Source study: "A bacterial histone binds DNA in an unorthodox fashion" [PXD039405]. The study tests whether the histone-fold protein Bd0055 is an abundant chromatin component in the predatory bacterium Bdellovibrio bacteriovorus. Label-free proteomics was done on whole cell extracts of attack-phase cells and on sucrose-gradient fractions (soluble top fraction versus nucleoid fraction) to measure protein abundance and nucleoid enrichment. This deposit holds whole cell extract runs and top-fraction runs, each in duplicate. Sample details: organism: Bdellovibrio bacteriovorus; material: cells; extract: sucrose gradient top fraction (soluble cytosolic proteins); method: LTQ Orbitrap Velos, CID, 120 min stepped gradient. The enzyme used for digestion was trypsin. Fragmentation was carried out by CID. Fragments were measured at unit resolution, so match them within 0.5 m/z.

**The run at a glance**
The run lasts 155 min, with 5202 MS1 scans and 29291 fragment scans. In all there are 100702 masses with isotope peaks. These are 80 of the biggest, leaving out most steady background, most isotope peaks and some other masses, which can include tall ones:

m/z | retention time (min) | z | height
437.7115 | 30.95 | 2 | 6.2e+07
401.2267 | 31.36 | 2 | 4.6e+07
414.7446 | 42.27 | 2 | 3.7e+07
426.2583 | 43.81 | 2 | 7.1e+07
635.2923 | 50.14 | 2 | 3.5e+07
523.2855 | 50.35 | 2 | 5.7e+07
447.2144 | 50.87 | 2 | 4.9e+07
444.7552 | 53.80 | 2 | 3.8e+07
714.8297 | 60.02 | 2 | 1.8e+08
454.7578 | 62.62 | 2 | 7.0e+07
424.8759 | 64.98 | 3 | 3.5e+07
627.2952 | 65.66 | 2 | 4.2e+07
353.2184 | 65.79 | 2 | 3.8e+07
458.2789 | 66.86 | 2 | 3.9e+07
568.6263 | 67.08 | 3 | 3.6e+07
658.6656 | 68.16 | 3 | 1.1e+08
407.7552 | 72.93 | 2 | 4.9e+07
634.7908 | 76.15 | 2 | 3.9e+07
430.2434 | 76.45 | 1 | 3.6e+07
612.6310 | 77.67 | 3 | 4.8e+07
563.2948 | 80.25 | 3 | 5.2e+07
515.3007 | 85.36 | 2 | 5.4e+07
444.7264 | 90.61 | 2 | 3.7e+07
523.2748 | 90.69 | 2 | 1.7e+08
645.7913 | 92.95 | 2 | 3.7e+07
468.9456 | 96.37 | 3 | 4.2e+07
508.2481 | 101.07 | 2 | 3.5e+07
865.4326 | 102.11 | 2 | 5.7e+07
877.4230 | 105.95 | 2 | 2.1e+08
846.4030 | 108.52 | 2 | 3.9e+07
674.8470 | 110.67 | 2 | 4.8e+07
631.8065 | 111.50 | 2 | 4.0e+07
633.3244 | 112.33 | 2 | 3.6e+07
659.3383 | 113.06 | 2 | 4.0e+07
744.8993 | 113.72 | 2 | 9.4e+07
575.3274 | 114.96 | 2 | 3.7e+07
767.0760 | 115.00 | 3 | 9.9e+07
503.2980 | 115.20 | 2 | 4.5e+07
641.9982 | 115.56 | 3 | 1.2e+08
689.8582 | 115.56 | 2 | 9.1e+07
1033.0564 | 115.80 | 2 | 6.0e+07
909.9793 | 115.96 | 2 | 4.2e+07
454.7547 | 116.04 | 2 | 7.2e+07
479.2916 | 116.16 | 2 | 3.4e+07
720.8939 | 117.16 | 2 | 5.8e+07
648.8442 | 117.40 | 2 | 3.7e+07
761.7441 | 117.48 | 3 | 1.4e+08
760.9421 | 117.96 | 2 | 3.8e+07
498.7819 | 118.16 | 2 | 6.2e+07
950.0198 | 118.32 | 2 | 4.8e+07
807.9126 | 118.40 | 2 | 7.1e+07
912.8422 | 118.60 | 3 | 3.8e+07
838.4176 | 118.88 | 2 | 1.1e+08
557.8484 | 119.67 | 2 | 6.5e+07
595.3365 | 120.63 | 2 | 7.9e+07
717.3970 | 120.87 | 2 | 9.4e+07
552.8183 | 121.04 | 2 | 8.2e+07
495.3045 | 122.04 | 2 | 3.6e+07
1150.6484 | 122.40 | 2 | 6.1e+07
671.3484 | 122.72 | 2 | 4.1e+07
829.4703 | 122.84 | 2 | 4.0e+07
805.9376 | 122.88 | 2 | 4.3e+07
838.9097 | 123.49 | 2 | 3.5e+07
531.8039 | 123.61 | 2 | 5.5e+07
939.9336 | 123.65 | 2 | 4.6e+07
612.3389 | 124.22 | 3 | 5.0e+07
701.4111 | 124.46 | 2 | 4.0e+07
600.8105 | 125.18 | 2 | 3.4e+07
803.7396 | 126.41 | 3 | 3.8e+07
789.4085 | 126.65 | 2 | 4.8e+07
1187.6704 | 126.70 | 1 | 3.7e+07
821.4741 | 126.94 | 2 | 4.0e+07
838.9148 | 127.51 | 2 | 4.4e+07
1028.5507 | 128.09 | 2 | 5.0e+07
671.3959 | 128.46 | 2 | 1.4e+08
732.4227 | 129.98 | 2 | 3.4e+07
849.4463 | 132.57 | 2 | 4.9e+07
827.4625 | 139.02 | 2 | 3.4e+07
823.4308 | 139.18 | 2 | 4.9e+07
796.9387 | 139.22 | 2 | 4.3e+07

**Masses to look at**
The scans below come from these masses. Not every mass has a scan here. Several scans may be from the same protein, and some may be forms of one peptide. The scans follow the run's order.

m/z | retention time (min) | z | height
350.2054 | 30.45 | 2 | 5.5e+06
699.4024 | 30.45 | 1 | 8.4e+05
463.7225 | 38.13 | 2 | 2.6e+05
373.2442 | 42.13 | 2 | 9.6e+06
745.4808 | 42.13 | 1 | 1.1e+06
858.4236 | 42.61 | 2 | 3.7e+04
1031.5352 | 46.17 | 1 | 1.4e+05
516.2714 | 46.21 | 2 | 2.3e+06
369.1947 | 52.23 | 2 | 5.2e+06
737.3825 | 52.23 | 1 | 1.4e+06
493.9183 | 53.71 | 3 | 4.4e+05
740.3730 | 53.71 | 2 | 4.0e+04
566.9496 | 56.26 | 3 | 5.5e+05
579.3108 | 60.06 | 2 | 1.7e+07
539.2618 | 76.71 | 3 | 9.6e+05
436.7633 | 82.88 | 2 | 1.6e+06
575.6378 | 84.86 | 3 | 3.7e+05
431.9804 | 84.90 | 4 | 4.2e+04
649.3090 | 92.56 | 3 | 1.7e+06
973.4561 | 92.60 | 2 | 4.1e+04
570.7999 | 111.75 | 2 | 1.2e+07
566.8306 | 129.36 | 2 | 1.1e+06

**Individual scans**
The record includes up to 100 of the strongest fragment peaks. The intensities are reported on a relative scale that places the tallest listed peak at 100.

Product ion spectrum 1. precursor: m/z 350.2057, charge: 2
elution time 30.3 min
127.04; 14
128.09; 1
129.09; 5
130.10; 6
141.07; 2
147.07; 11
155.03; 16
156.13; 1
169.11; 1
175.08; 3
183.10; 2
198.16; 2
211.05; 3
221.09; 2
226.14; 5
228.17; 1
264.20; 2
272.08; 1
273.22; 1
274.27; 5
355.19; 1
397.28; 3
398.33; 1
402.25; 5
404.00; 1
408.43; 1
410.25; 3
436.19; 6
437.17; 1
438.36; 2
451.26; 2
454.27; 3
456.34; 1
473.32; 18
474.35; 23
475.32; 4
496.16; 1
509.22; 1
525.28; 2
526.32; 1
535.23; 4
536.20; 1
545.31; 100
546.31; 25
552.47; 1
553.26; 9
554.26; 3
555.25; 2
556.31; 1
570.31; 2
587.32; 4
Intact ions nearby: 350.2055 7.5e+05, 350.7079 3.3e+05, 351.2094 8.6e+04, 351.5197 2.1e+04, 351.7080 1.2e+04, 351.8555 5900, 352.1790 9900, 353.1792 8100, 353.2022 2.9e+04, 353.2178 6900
Best candidate: GPAEVVK, very high
From: Large ribosomal subunit protein bL21 (rplU, Q6MGS3)
Marked peaks: a2 at 127.04 | y1-H2O at 129.09 | y1-NH3 at 130.10 | y1 at 147.07 | b2 at 155.03 | a3 at 198.16 | b3 at 226.14 | b5-H2O at 436.19 | b5-H2O 13C at 437.17 | b5 at 454.27 | y4 at 474.35 | y4 13C at 475.32 | a6 at 525.28 | b6-H2O at 535.23 | b6-H2O 13C at 536.20 | y5 at 545.31 | y5 13C at 546.31 | b6 at 553.26 | b6 13C at 554.26

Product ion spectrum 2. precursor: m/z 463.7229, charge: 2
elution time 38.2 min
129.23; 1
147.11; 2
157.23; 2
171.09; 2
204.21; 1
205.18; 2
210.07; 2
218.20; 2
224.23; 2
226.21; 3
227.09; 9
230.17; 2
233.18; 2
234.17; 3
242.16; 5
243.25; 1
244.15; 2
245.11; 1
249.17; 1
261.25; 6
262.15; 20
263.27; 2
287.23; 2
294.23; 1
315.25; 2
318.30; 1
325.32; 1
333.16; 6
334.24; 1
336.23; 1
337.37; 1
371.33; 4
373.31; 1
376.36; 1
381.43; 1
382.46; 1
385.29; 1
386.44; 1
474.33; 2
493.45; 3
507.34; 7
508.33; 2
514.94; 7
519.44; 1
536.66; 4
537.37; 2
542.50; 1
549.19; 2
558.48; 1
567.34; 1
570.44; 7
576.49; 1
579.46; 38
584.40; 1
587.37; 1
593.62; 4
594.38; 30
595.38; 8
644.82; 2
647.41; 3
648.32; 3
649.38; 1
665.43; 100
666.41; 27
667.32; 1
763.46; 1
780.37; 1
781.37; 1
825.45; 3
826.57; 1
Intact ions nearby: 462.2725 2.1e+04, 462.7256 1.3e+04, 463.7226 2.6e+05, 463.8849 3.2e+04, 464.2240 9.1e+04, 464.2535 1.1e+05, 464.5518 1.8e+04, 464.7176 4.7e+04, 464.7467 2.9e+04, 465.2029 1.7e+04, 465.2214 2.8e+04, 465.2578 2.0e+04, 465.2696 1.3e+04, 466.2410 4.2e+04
Best candidate: TC[Carbamidomethyl]ASFVNK, very high
From: Lipoprotein (Bd3070, Q6MIS8)
Marked peaks: y1 at 147.11 | a2 at 234.17 | y2 at 261.25 | b2 at 262.15 | b3 at 333.16 | y4 at 507.34 | y4 13C at 508.33 | y5 at 594.38 | y5 13C at 595.38 | y6-H2O at 647.41 | y6 at 665.43 | y7 at 825.45 | y7 13C at 826.57

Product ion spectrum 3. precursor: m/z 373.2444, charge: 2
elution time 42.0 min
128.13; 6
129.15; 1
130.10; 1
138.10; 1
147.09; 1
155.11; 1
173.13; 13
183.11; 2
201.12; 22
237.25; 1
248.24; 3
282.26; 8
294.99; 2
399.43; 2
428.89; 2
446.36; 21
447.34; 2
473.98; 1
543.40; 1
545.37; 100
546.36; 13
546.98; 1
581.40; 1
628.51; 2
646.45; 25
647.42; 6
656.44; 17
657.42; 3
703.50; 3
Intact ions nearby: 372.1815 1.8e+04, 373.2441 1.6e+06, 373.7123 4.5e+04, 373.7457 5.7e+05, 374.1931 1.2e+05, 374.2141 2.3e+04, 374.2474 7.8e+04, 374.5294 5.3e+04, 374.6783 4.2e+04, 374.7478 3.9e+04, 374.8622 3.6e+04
Best candidate: VTVVVTK, very high
From: Large ribosomal subunit protein bL21 (rplU, Q6MGS3)
Marked peaks: a2 at 173.13 | b2 at 201.12 | y2 at 248.24 | b3-H2O at 282.26 | y4 at 446.36 | y4 13C at 447.34 | y5 at 545.37 | y5 13C at 546.36 | y6 at 646.45 | y6 13C at 647.42

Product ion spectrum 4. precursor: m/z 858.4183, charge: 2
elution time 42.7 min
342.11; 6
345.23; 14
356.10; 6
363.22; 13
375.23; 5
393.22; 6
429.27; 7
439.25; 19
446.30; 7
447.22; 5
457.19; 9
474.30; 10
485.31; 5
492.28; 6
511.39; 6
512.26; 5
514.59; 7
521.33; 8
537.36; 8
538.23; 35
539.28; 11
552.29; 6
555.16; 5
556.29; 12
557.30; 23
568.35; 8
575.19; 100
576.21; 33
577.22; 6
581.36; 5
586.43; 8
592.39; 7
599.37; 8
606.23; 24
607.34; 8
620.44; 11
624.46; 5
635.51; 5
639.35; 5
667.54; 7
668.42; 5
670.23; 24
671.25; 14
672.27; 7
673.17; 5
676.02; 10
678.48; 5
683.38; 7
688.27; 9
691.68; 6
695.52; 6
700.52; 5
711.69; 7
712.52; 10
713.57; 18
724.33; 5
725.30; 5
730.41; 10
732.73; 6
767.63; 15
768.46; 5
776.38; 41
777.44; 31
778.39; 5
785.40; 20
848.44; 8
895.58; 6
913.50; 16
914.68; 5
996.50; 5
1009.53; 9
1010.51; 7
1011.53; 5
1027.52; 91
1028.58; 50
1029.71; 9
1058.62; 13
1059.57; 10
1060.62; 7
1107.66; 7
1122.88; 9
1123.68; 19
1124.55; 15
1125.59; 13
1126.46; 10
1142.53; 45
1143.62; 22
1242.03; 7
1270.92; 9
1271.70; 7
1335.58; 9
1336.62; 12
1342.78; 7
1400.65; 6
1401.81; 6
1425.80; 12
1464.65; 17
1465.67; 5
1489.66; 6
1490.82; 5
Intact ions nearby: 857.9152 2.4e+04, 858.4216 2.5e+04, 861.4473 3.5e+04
Best candidate: QPM[Oxidation]TVDNKPLPDESK with an M+1 precursor, moderate; else QPM[Oxidation]TVDN[Deamidated]KPLPDESK, very low
Either deamidation, or the instrument picked a heavier isotope.
From: Lipoprotein (Bd3070, Q6MIS8)
Marked peaks under the best match: a3 or y3-H2O at 345.23 | b3-NH3 at 356.10 | y3 at 363.22 | y7²⁺ at 393.22 | a4 at 446.30 | b4-NH3 at 457.19 | b4 at 474.30 | b5-NH3 at 556.29 | y5-H2O at 557.30 | y5 at 575.19 | y5 13C at 576.21 | b6-H2O at 670.23 | b6 or y6 at 688.27 | y7 at 785.40 | y8-H2O at 895.58 | y8 at 913.50 | y8 13C at 914.68 | y9-H2O or b9-H2O at 1009.53 | y9 at 1027.52 | y9 13C at 1028.58 | y10 at 1142.53 | y10 13C at 1143.62 | b12-NH3 at 1335.58 | y12 at 1342.78 | b13-NH3 at 1464.65 | b13-NH3 13C at 1465.67 | y13 at 1489.66 | y13 13C at 1490.82

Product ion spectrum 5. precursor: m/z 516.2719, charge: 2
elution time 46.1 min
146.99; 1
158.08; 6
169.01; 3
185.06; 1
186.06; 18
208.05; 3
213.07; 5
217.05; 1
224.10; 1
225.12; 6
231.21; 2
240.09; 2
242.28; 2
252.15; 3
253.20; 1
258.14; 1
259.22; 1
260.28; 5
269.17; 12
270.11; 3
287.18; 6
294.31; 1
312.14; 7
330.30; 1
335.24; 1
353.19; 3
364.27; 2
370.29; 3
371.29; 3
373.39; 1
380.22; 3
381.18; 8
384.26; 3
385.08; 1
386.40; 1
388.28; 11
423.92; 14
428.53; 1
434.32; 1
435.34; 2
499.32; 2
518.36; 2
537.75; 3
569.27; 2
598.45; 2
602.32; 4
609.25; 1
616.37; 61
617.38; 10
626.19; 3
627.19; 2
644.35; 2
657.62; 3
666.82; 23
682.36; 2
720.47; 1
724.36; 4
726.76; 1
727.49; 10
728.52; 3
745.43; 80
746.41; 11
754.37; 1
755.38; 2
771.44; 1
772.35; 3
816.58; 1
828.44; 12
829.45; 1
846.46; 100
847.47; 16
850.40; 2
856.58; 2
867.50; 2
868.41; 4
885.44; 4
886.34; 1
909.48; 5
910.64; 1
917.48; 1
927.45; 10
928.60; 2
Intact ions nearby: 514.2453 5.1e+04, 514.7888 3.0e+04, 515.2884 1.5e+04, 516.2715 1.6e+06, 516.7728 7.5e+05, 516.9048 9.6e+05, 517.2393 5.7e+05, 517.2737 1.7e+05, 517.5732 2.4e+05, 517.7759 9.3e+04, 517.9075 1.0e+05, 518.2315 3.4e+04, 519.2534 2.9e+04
Best candidate: NATEVEQLK, very high
From: Lipoprotein (Bd3070, Q6MIS8)
Marked peaks: a2 at 158.08 | b2-NH3 at 169.01 | b2 at 186.06 | y2-H2O at 242.28 | y2 at 260.28 | b3-H2O at 269.17 | b3 at 287.18 | y3-H2O at 370.29 | y3-NH3 at 371.29 | y3 at 388.28 | y7²⁺ at 423.92 | y4-H2O at 499.32 | y5 at 616.37 | y5 13C at 617.38 | b6-H2O at 626.19 | y6-H2O at 727.49 | y6-H2O 13C at 728.52 | y6 at 745.43 | y6 13C at 746.41 | b7-NH3 at 755.38 | b7 at 772.35 | y7-H2O at 828.44 | y7 at 846.46 | y7 13C at 847.47 | b8-H2O at 867.50 | b8-NH3 at 868.41 | b8 at 885.44 | b8 13C at 886.34

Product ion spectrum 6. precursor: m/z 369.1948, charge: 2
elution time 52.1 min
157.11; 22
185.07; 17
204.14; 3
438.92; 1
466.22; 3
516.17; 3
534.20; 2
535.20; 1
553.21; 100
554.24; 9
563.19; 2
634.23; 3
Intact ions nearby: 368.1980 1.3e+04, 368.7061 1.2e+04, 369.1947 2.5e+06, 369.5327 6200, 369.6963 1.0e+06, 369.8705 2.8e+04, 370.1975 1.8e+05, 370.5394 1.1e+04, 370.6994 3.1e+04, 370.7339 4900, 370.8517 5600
Best candidate: AISFDGK, very high
From: Large ribosomal subunit protein bL21 (rplU, Q6MGS3)
Marked peaks: a2 at 157.11 | b2 at 185.07 | y2 at 204.14 | y4 at 466.22 | b5-H2O at 516.17 | b5 at 534.20 | y5 at 553.21 | y5 13C at 554.24

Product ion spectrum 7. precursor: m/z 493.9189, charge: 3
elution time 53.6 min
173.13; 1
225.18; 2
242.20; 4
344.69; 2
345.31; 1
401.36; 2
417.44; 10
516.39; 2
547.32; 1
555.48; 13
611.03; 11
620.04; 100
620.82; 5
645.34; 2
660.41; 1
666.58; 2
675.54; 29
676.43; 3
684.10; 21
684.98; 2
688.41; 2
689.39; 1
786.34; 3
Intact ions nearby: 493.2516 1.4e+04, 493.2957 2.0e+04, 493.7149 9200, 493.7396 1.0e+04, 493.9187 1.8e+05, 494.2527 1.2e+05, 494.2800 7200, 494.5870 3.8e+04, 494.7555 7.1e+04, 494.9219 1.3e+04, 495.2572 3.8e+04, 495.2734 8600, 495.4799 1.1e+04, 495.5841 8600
Best candidate: LQEFESRNELSK, high
From: Lipoprotein (Bd3070, Q6MIS8)
Marked peaks: b2 at 242.20 | y7²⁺ at 417.44 | y9²⁺ at 555.48 | y10-H2O²⁺ at 611.03 | y10²⁺ at 620.04 | y11²⁺ at 684.10

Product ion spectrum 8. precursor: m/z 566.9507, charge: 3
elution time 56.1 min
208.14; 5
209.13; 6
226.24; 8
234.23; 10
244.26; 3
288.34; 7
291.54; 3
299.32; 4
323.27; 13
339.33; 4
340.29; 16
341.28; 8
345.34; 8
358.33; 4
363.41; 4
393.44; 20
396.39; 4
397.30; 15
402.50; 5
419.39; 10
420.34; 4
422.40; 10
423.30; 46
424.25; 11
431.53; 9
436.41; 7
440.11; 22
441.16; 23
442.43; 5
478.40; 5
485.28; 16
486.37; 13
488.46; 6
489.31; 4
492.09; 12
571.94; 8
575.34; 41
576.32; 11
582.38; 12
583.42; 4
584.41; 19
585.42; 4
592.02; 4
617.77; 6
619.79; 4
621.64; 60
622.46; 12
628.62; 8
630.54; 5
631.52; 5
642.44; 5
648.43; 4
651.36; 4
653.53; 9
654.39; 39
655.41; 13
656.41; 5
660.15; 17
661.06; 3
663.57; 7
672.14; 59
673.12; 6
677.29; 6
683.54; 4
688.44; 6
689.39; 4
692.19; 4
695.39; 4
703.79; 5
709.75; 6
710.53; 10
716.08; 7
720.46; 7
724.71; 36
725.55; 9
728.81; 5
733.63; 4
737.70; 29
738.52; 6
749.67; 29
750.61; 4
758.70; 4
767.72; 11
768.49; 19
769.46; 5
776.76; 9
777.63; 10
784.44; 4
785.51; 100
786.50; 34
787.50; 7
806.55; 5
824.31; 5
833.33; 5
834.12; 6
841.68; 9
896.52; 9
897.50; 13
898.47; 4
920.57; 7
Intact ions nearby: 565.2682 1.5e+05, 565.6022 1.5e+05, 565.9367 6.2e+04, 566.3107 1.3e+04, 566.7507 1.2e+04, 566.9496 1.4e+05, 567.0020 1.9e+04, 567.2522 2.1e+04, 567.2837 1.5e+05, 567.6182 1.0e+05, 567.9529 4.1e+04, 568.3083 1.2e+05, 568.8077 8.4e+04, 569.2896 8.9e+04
Best candidate: QPMTVDNKPLPDESK, very high
From: Lipoprotein (Bd3070, Q6MIS8)
Marked peaks: b2 at 226.24 | y2 at 234.23 | b3-NH3 at 340.29 | y7²⁺ at 393.44 | b4-NH3 at 441.16 | y4 at 478.40 | y13³⁺ at 492.09 | y10²⁺ at 571.94 | y5 at 575.34 | y5 13C at 576.32 | y11²⁺ at 621.64 | b6-H2O at 654.39 | b6-H2O 13C at 655.41 | y12²⁺ at 672.14 | y6 at 688.44 | b13-H2O²⁺ at 724.71 | y13²⁺ at 737.70 | y7 at 785.51 | b8-H2O or y8-NH3 at 896.52

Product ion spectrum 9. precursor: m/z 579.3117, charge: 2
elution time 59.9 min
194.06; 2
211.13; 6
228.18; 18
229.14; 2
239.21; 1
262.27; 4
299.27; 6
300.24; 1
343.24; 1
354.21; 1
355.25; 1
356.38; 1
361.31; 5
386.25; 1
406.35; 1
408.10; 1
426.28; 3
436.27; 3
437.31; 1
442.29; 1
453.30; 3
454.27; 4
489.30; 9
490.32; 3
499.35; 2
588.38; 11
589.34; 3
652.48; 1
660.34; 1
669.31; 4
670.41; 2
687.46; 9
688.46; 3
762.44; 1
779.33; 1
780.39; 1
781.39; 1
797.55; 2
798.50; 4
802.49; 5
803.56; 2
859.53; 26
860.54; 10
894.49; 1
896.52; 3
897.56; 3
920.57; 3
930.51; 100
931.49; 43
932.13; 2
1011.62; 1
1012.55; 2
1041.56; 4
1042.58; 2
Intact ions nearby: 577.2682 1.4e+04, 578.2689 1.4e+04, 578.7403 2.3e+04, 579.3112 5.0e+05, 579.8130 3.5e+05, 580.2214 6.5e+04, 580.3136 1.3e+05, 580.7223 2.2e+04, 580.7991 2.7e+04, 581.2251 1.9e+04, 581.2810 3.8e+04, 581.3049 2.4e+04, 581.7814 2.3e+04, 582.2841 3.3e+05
Best candidate: VQAGDVVQVDK, very high
From: Large ribosomal subunit protein bL21 (rplU, Q6MGS3)
Marked peaks: b2-NH3 at 211.13 | b2 at 228.18 | y2 at 262.27 | b3 at 299.27 | y3 at 361.31 | b5-H2O at 453.30 | b5-NH3 at 454.27 | y4 at 489.30 | y4 13C at 490.32 | y5 at 588.38 | y5 13C at 589.34 | b7 at 669.31 | y6 at 687.46 | y6 13C at 688.46 | y7 at 802.49 | y7 13C at 803.56 | y8 at 859.53 | y8 13C at 860.54 | b9 at 896.52 | y9 at 930.51 | y9 13C at 931.49 | y10-NH3 at 1041.56 | y10-NH3 13C at 1042.58

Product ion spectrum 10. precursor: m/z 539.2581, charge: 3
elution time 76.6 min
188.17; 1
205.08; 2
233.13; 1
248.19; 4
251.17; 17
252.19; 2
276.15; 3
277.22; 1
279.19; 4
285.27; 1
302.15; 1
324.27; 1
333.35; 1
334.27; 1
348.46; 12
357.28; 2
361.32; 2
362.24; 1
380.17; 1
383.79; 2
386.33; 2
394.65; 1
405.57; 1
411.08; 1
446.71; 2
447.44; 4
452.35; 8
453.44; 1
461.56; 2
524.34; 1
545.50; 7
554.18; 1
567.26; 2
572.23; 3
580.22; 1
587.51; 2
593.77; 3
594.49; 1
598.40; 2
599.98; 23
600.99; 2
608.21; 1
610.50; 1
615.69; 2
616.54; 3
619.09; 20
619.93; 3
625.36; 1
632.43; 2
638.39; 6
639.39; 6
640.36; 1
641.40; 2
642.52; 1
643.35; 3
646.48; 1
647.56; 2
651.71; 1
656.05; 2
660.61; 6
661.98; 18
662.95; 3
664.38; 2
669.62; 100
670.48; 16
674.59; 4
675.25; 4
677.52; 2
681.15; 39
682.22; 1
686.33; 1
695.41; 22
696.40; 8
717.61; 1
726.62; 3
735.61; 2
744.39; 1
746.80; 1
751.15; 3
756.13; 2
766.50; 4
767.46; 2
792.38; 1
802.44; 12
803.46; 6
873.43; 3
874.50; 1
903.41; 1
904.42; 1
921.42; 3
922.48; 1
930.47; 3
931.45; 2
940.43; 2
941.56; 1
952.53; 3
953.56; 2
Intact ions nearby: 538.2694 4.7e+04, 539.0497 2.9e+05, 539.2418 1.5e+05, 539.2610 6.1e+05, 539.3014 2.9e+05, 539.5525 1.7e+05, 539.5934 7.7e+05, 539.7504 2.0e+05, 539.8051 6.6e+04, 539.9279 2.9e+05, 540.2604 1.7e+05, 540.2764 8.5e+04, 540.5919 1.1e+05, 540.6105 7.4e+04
Best candidate: DYTFHWAPQHSVK, very high
From: Lipoprotein (Bd3070, Q6MIS8)
Marked peaks: a2 at 251.17 | b2 at 279.19 | y6²⁺ at 348.46 | y4-H2O or b7-H2O²⁺ at 452.35 | y9²⁺ at 545.50 | y10²⁺ at 619.09 | y11²⁺ at 669.62 | y6 at 695.41 | y6 13C at 696.40 | y12²⁺ at 751.15 | y7 at 766.50 | y7 13C at 767.46 | b7 at 921.42 | b7 13C at 922.48 | y8 at 952.53 | y8 13C at 953.56

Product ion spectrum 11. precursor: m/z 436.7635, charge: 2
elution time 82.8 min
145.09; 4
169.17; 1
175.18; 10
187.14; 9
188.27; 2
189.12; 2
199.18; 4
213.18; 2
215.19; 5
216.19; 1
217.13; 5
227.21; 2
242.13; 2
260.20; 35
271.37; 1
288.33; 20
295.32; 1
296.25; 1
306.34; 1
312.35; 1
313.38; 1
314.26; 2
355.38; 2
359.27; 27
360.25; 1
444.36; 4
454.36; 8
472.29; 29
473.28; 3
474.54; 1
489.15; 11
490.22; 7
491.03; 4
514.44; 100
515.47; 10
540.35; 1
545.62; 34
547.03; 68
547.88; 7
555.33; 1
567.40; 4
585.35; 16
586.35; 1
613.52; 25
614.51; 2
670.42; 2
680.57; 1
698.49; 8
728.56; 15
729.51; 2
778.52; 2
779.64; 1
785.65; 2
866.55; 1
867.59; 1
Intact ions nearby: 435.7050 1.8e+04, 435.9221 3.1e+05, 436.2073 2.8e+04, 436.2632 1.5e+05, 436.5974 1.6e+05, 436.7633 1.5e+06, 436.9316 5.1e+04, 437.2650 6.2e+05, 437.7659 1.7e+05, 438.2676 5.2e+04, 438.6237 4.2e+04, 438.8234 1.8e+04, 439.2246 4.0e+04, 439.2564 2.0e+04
Best candidate: SGDVLLIR, very high
From: Lipoprotein (Bd3070, Q6MIS8)
Marked peaks: b2 at 145.09 | y1 at 175.18 | b3 at 260.20 | y2 at 288.33 | b4 at 359.27 | b4 13C at 360.25 | a5 at 444.36 | b5-H2O at 454.36 | b5 at 472.29 | b5 13C at 473.28 | y4 at 514.44 | y4 13C at 515.47 | b6-H2O at 567.40 | b6 at 585.35 | b6 13C at 586.35 | y5 at 613.52 | y5 13C at 614.51 | a7 at 670.42 | b7 at 698.49 | y6 at 728.56 | y6 13C at 729.51 | y7 at 785.65

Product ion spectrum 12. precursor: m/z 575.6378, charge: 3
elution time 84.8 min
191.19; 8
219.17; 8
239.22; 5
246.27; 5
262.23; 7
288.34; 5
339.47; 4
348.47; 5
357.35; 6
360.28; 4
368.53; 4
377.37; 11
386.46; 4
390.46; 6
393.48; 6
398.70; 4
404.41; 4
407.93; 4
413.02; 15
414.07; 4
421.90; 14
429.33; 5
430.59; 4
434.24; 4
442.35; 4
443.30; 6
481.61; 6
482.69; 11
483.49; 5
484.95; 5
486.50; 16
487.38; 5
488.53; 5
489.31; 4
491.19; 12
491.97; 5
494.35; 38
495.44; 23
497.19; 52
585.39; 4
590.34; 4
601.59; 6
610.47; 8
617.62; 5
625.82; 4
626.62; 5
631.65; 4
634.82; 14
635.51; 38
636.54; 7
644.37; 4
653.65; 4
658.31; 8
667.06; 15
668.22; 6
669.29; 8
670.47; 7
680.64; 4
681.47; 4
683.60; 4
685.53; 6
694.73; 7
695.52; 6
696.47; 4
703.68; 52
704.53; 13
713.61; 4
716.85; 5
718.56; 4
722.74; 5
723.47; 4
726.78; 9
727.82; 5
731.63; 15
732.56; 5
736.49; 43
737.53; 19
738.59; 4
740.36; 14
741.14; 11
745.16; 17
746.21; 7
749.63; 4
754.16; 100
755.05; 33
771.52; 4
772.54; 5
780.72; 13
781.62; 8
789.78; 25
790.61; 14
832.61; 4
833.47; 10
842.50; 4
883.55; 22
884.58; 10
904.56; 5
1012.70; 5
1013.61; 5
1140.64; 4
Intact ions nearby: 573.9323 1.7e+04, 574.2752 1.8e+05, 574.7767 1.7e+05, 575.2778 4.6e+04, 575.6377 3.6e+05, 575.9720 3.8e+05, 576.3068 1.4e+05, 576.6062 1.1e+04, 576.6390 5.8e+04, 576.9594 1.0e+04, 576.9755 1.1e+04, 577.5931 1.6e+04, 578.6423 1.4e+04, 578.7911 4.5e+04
Best candidate: FATHKQEFTELFVK, very high
From: Large ribosomal subunit protein bL21 (rplU, Q6MGS3)
Marked peaks: a2 at 191.19 | b2 at 219.17 | y2 at 246.27 | b7-H2O²⁺ at 413.02 | b7²⁺ at 421.90 | y7²⁺ at 442.35 | b8-H2O²⁺ at 486.50 | b12³⁺ at 494.35 | b5 at 585.39 | b10²⁺ at 610.47 | y10²⁺ at 634.82 | y5 at 635.51 | y5 13C at 636.54 | b11²⁺ at 667.06 | y11²⁺ at 703.68 | b12-H2O²⁺ at 731.63 | y6 at 736.49 | y6 13C at 737.53 | b12²⁺ at 740.36 | y12-H2O²⁺ at 745.16 | y12²⁺ at 754.16 | y13²⁺ or b13²⁺ at 789.78 | b7 at 842.50 | y7 at 883.55 | y7 13C at 884.58 | y8 at 1012.70 | y9 at 1140.64

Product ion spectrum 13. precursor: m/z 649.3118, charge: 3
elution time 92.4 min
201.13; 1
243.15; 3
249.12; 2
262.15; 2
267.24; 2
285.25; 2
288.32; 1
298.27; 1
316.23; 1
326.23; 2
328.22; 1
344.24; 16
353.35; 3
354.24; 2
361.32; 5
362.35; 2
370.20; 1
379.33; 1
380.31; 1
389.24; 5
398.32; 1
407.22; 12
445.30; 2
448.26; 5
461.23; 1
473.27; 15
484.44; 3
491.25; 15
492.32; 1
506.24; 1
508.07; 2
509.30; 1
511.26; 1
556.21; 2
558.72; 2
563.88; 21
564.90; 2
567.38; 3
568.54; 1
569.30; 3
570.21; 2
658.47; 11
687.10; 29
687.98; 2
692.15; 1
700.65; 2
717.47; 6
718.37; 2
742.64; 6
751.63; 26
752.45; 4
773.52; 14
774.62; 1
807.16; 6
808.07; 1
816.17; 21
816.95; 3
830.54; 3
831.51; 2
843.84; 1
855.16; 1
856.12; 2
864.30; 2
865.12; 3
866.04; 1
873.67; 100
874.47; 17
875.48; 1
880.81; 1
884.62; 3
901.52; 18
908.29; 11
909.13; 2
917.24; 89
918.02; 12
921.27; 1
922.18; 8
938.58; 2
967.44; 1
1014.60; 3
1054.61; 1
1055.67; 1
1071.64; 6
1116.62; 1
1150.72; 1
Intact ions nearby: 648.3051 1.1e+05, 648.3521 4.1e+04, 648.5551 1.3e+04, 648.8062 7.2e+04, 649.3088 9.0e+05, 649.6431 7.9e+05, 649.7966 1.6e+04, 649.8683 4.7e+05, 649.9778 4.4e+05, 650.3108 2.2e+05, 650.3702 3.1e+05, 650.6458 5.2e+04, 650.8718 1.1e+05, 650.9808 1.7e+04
Best candidate: ISDEEGNFSHLAVVGEDK, very high
From: Lipoprotein (Bd3070, Q6MIS8)
Marked peaks: y4 at 448.26 | y9²⁺ at 484.44 | b5-H2O at 556.21 | b10²⁺ at 558.72 | y12²⁺ at 658.47 | y13²⁺ at 687.10 | y7 at 717.47 | y7 13C at 718.37 | y14²⁺ at 751.63 | y15²⁺ at 816.17 | y8 at 830.54 | y16²⁺ at 873.67 | y17-H2O²⁺ or y17-NH3²⁺ at 908.29 | y17²⁺ at 917.24

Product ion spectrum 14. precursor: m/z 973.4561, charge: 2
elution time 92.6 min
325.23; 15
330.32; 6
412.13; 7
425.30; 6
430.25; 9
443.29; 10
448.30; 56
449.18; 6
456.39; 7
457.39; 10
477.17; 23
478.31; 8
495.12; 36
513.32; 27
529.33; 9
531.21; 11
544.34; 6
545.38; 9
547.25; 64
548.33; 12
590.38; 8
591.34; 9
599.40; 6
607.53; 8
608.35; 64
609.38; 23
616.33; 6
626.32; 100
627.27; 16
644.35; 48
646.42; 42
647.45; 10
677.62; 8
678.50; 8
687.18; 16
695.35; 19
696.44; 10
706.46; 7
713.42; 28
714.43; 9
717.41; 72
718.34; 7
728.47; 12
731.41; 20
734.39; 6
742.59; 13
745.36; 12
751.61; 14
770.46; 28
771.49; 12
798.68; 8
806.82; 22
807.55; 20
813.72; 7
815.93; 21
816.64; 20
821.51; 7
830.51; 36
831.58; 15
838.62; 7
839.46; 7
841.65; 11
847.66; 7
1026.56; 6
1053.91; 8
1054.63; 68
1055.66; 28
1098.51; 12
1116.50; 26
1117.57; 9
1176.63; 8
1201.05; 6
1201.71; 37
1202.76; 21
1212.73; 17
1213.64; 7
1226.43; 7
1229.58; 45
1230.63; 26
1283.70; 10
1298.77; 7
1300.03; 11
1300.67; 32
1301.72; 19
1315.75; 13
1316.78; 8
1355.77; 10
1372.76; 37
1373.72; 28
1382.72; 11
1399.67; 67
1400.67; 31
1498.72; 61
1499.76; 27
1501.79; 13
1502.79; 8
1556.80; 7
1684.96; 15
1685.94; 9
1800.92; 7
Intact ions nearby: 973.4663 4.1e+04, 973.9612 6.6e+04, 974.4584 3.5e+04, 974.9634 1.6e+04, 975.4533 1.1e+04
Same neutral mass as scan 13, at another charge and at about the same time. Shared peaks include scan 13's y4, y7, y8, y13²⁺, y14²⁺ and y15²⁺.
Best candidate: ISDEEGNFSHLAVVGEDK, very high
From: Lipoprotein (Bd3070, Q6MIS8)
Marked peaks: y4-H2O at 430.25 | y4 at 448.30 | y4 13C at 449.18 | y5-H2O at 529.33 | y5 at 547.25 | y5 13C at 548.33 | y6 at 646.42 | y6 13C at 647.45 | y13²⁺ at 687.18 | y7 at 717.41 | y7 13C at 718.34 | b7-NH3 at 728.47 | y14-H2O²⁺ at 742.59 | b7 at 745.36 | y14²⁺ at 751.61 | y15²⁺ at 815.93 | y8 at 830.51 | y8 13C at 831.58 | y10 at 1054.63 | y10 13C at 1055.66 | b10-H2O at 1098.51 | b10 at 1116.50 | b10 13C at 1117.57 | y11 at 1201.71 | y11 13C at 1202.76 | b11 at 1229.58 | b11 13C at 1230.63 | y12-NH3 at 1298.77 | b12 at 1300.67 | b12 13C at 1301.72 | y12 at 1315.75 | y12 13C at 1316.78 | y13 at 1372.76 | y13 13C at 1373.72 | b13-NH3 at 1382.72 | b13 at 1399.67 | b13 13C at 1400.67 | b14 at 1498.72 | b14 13C at 1499.76 | y14 at 1501.79 | y14 13C at 1502.79 | b16 at 1684.96 | b16 13C at 1685.94

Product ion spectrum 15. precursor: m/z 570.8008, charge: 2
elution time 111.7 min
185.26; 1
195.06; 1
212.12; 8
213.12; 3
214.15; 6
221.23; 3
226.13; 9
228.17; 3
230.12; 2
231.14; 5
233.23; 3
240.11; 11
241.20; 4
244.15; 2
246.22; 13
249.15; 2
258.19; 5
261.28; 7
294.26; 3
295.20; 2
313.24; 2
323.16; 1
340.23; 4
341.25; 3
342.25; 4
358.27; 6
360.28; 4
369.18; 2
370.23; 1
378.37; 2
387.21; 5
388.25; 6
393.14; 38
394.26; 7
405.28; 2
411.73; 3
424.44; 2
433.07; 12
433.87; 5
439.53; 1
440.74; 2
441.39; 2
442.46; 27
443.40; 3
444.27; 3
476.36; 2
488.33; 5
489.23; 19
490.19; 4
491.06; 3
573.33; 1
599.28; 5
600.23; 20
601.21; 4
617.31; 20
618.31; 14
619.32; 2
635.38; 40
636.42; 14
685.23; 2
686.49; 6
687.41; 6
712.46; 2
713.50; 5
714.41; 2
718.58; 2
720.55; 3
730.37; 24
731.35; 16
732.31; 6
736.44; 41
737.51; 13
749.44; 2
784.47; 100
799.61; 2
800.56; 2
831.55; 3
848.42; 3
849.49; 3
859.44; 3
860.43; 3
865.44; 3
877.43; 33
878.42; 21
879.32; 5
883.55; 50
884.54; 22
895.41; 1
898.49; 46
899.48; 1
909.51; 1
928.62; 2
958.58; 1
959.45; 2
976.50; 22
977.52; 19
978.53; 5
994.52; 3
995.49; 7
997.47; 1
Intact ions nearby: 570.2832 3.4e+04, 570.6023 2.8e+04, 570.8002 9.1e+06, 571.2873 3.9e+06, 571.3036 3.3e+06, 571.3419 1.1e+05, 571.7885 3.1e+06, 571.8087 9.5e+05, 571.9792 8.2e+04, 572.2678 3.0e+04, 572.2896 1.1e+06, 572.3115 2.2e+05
Relative to scan 12, this peptide measures about 584.30 Da lighter. Recurring here: scan 12's y2, y5, y6, y7 and y7²⁺. Moved by the same mass: that scan's b7 to 258.19 (b2 here).
Best candidate: QEFTELFVK, very high
From: Large ribosomal subunit protein bL21 (rplU, Q6MGS3)
Marked peaks: y2-H2O at 228.17 | b2-H2O at 240.11 | y2 at 246.22 | b2 at 258.19 | b3-H2O at 387.21 | b3-NH3 at 388.25 | y3 at 393.14 | y3 13C at 394.26 | b3 at 405.28 | y7²⁺ at 442.46 | b4-NH3 at 489.23 | b4-NH3 13C at 490.19 | b5-H2O at 617.31 | y5 at 635.38 | y5 13C at 636.42 | b6-H2O at 730.37 | y6 at 736.44 | y6 13C at 737.51 | y7-H2O at 865.44 | b7-H2O at 877.43 | y7 at 883.55 | y7 13C at 884.54 | b7 at 895.41 | b8-H2O at 976.50 | y8-NH3 at 995.49

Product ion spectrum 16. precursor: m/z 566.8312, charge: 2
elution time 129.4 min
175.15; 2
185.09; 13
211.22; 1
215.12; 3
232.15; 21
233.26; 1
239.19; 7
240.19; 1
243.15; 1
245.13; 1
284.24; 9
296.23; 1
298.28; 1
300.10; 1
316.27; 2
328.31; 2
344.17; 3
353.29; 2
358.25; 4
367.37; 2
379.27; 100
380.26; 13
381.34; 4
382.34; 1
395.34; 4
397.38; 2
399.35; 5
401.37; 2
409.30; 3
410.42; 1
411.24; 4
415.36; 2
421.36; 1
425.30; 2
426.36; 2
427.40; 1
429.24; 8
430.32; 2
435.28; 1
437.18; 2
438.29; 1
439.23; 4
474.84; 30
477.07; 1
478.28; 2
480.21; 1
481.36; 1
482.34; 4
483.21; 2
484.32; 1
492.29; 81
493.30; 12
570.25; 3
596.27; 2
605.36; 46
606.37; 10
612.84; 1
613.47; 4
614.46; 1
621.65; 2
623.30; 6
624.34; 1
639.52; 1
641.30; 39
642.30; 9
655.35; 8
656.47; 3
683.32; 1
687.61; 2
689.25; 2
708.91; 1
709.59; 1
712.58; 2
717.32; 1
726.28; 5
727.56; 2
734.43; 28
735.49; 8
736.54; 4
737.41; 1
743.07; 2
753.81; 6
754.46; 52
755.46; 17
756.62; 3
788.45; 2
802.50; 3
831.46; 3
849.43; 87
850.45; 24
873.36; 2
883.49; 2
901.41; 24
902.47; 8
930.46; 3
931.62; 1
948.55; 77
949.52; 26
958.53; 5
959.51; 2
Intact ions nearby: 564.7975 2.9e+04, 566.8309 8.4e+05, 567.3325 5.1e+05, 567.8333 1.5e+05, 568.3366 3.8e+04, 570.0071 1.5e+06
Best candidate: not identified

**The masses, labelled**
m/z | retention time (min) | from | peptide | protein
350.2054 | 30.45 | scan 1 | GPAEVVK | rplU
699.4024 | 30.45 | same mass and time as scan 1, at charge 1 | GPAEVVK | rplU
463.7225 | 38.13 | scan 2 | TC[Carbamidomethyl]ASFVNK | Lipoprotein (Q6MIS8)
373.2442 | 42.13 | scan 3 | VTVVVTK | rplU
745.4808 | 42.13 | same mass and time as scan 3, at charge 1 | VTVVVTK | rplU
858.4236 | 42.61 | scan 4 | QPM[Oxidation]TVDNKPLPDESK with an M+1 precursor (uncertain) | Lipoprotein (Q6MIS8)
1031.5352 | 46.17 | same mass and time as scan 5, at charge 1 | NATEVEQLK | Lipoprotein (Q6MIS8)
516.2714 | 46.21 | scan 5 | NATEVEQLK | Lipoprotein (Q6MIS8)
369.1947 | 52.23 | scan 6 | AISFDGK | rplU
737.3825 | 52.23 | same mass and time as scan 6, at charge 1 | AISFDGK | rplU
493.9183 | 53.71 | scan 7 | LQEFESRNELSK | Lipoprotein (Q6MIS8)
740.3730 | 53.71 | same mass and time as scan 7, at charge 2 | LQEFESRNELSK | Lipoprotein (Q6MIS8)
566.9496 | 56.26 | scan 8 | QPMTVDNKPLPDESK | Lipoprotein (Q6MIS8)
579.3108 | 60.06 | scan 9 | VQAGDVVQVDK | rplU
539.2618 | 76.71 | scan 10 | DYTFHWAPQHSVK | Lipoprotein (Q6MIS8)
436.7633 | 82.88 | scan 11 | SGDVLLIR | Lipoprotein (Q6MIS8)
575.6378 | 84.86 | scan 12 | FATHKQEFTELFVK | rplU
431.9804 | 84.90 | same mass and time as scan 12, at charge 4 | FATHKQEFTELFVK | rplU
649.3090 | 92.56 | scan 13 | ISDEEGNFSHLAVVGEDK | Lipoprotein (Q6MIS8)
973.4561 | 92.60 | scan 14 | ISDEEGNFSHLAVVGEDK | Lipoprotein (Q6MIS8)
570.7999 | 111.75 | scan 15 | QEFTELFVK | rplU
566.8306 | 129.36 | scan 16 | unknown | -

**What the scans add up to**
- Scans 1, 3, 6, 9, 12 and 15: 6 peptides of Large ribosomal subunit protein bL21 (rplU, Q6MGS3). These scans cover residues 14-24, 58-64, 85-105 and 141-147 of its 187 residues.
- Scans 2, 4, 5, 7, 8, 10, 11, 13 and 14: 7 peptides of Lipoprotein (Bd3070, Q6MIS8). These scans cover residues 60-67, 84-92, 113-124, 182-189, 201-218, 386-398 and 482-496 of its 509 residues.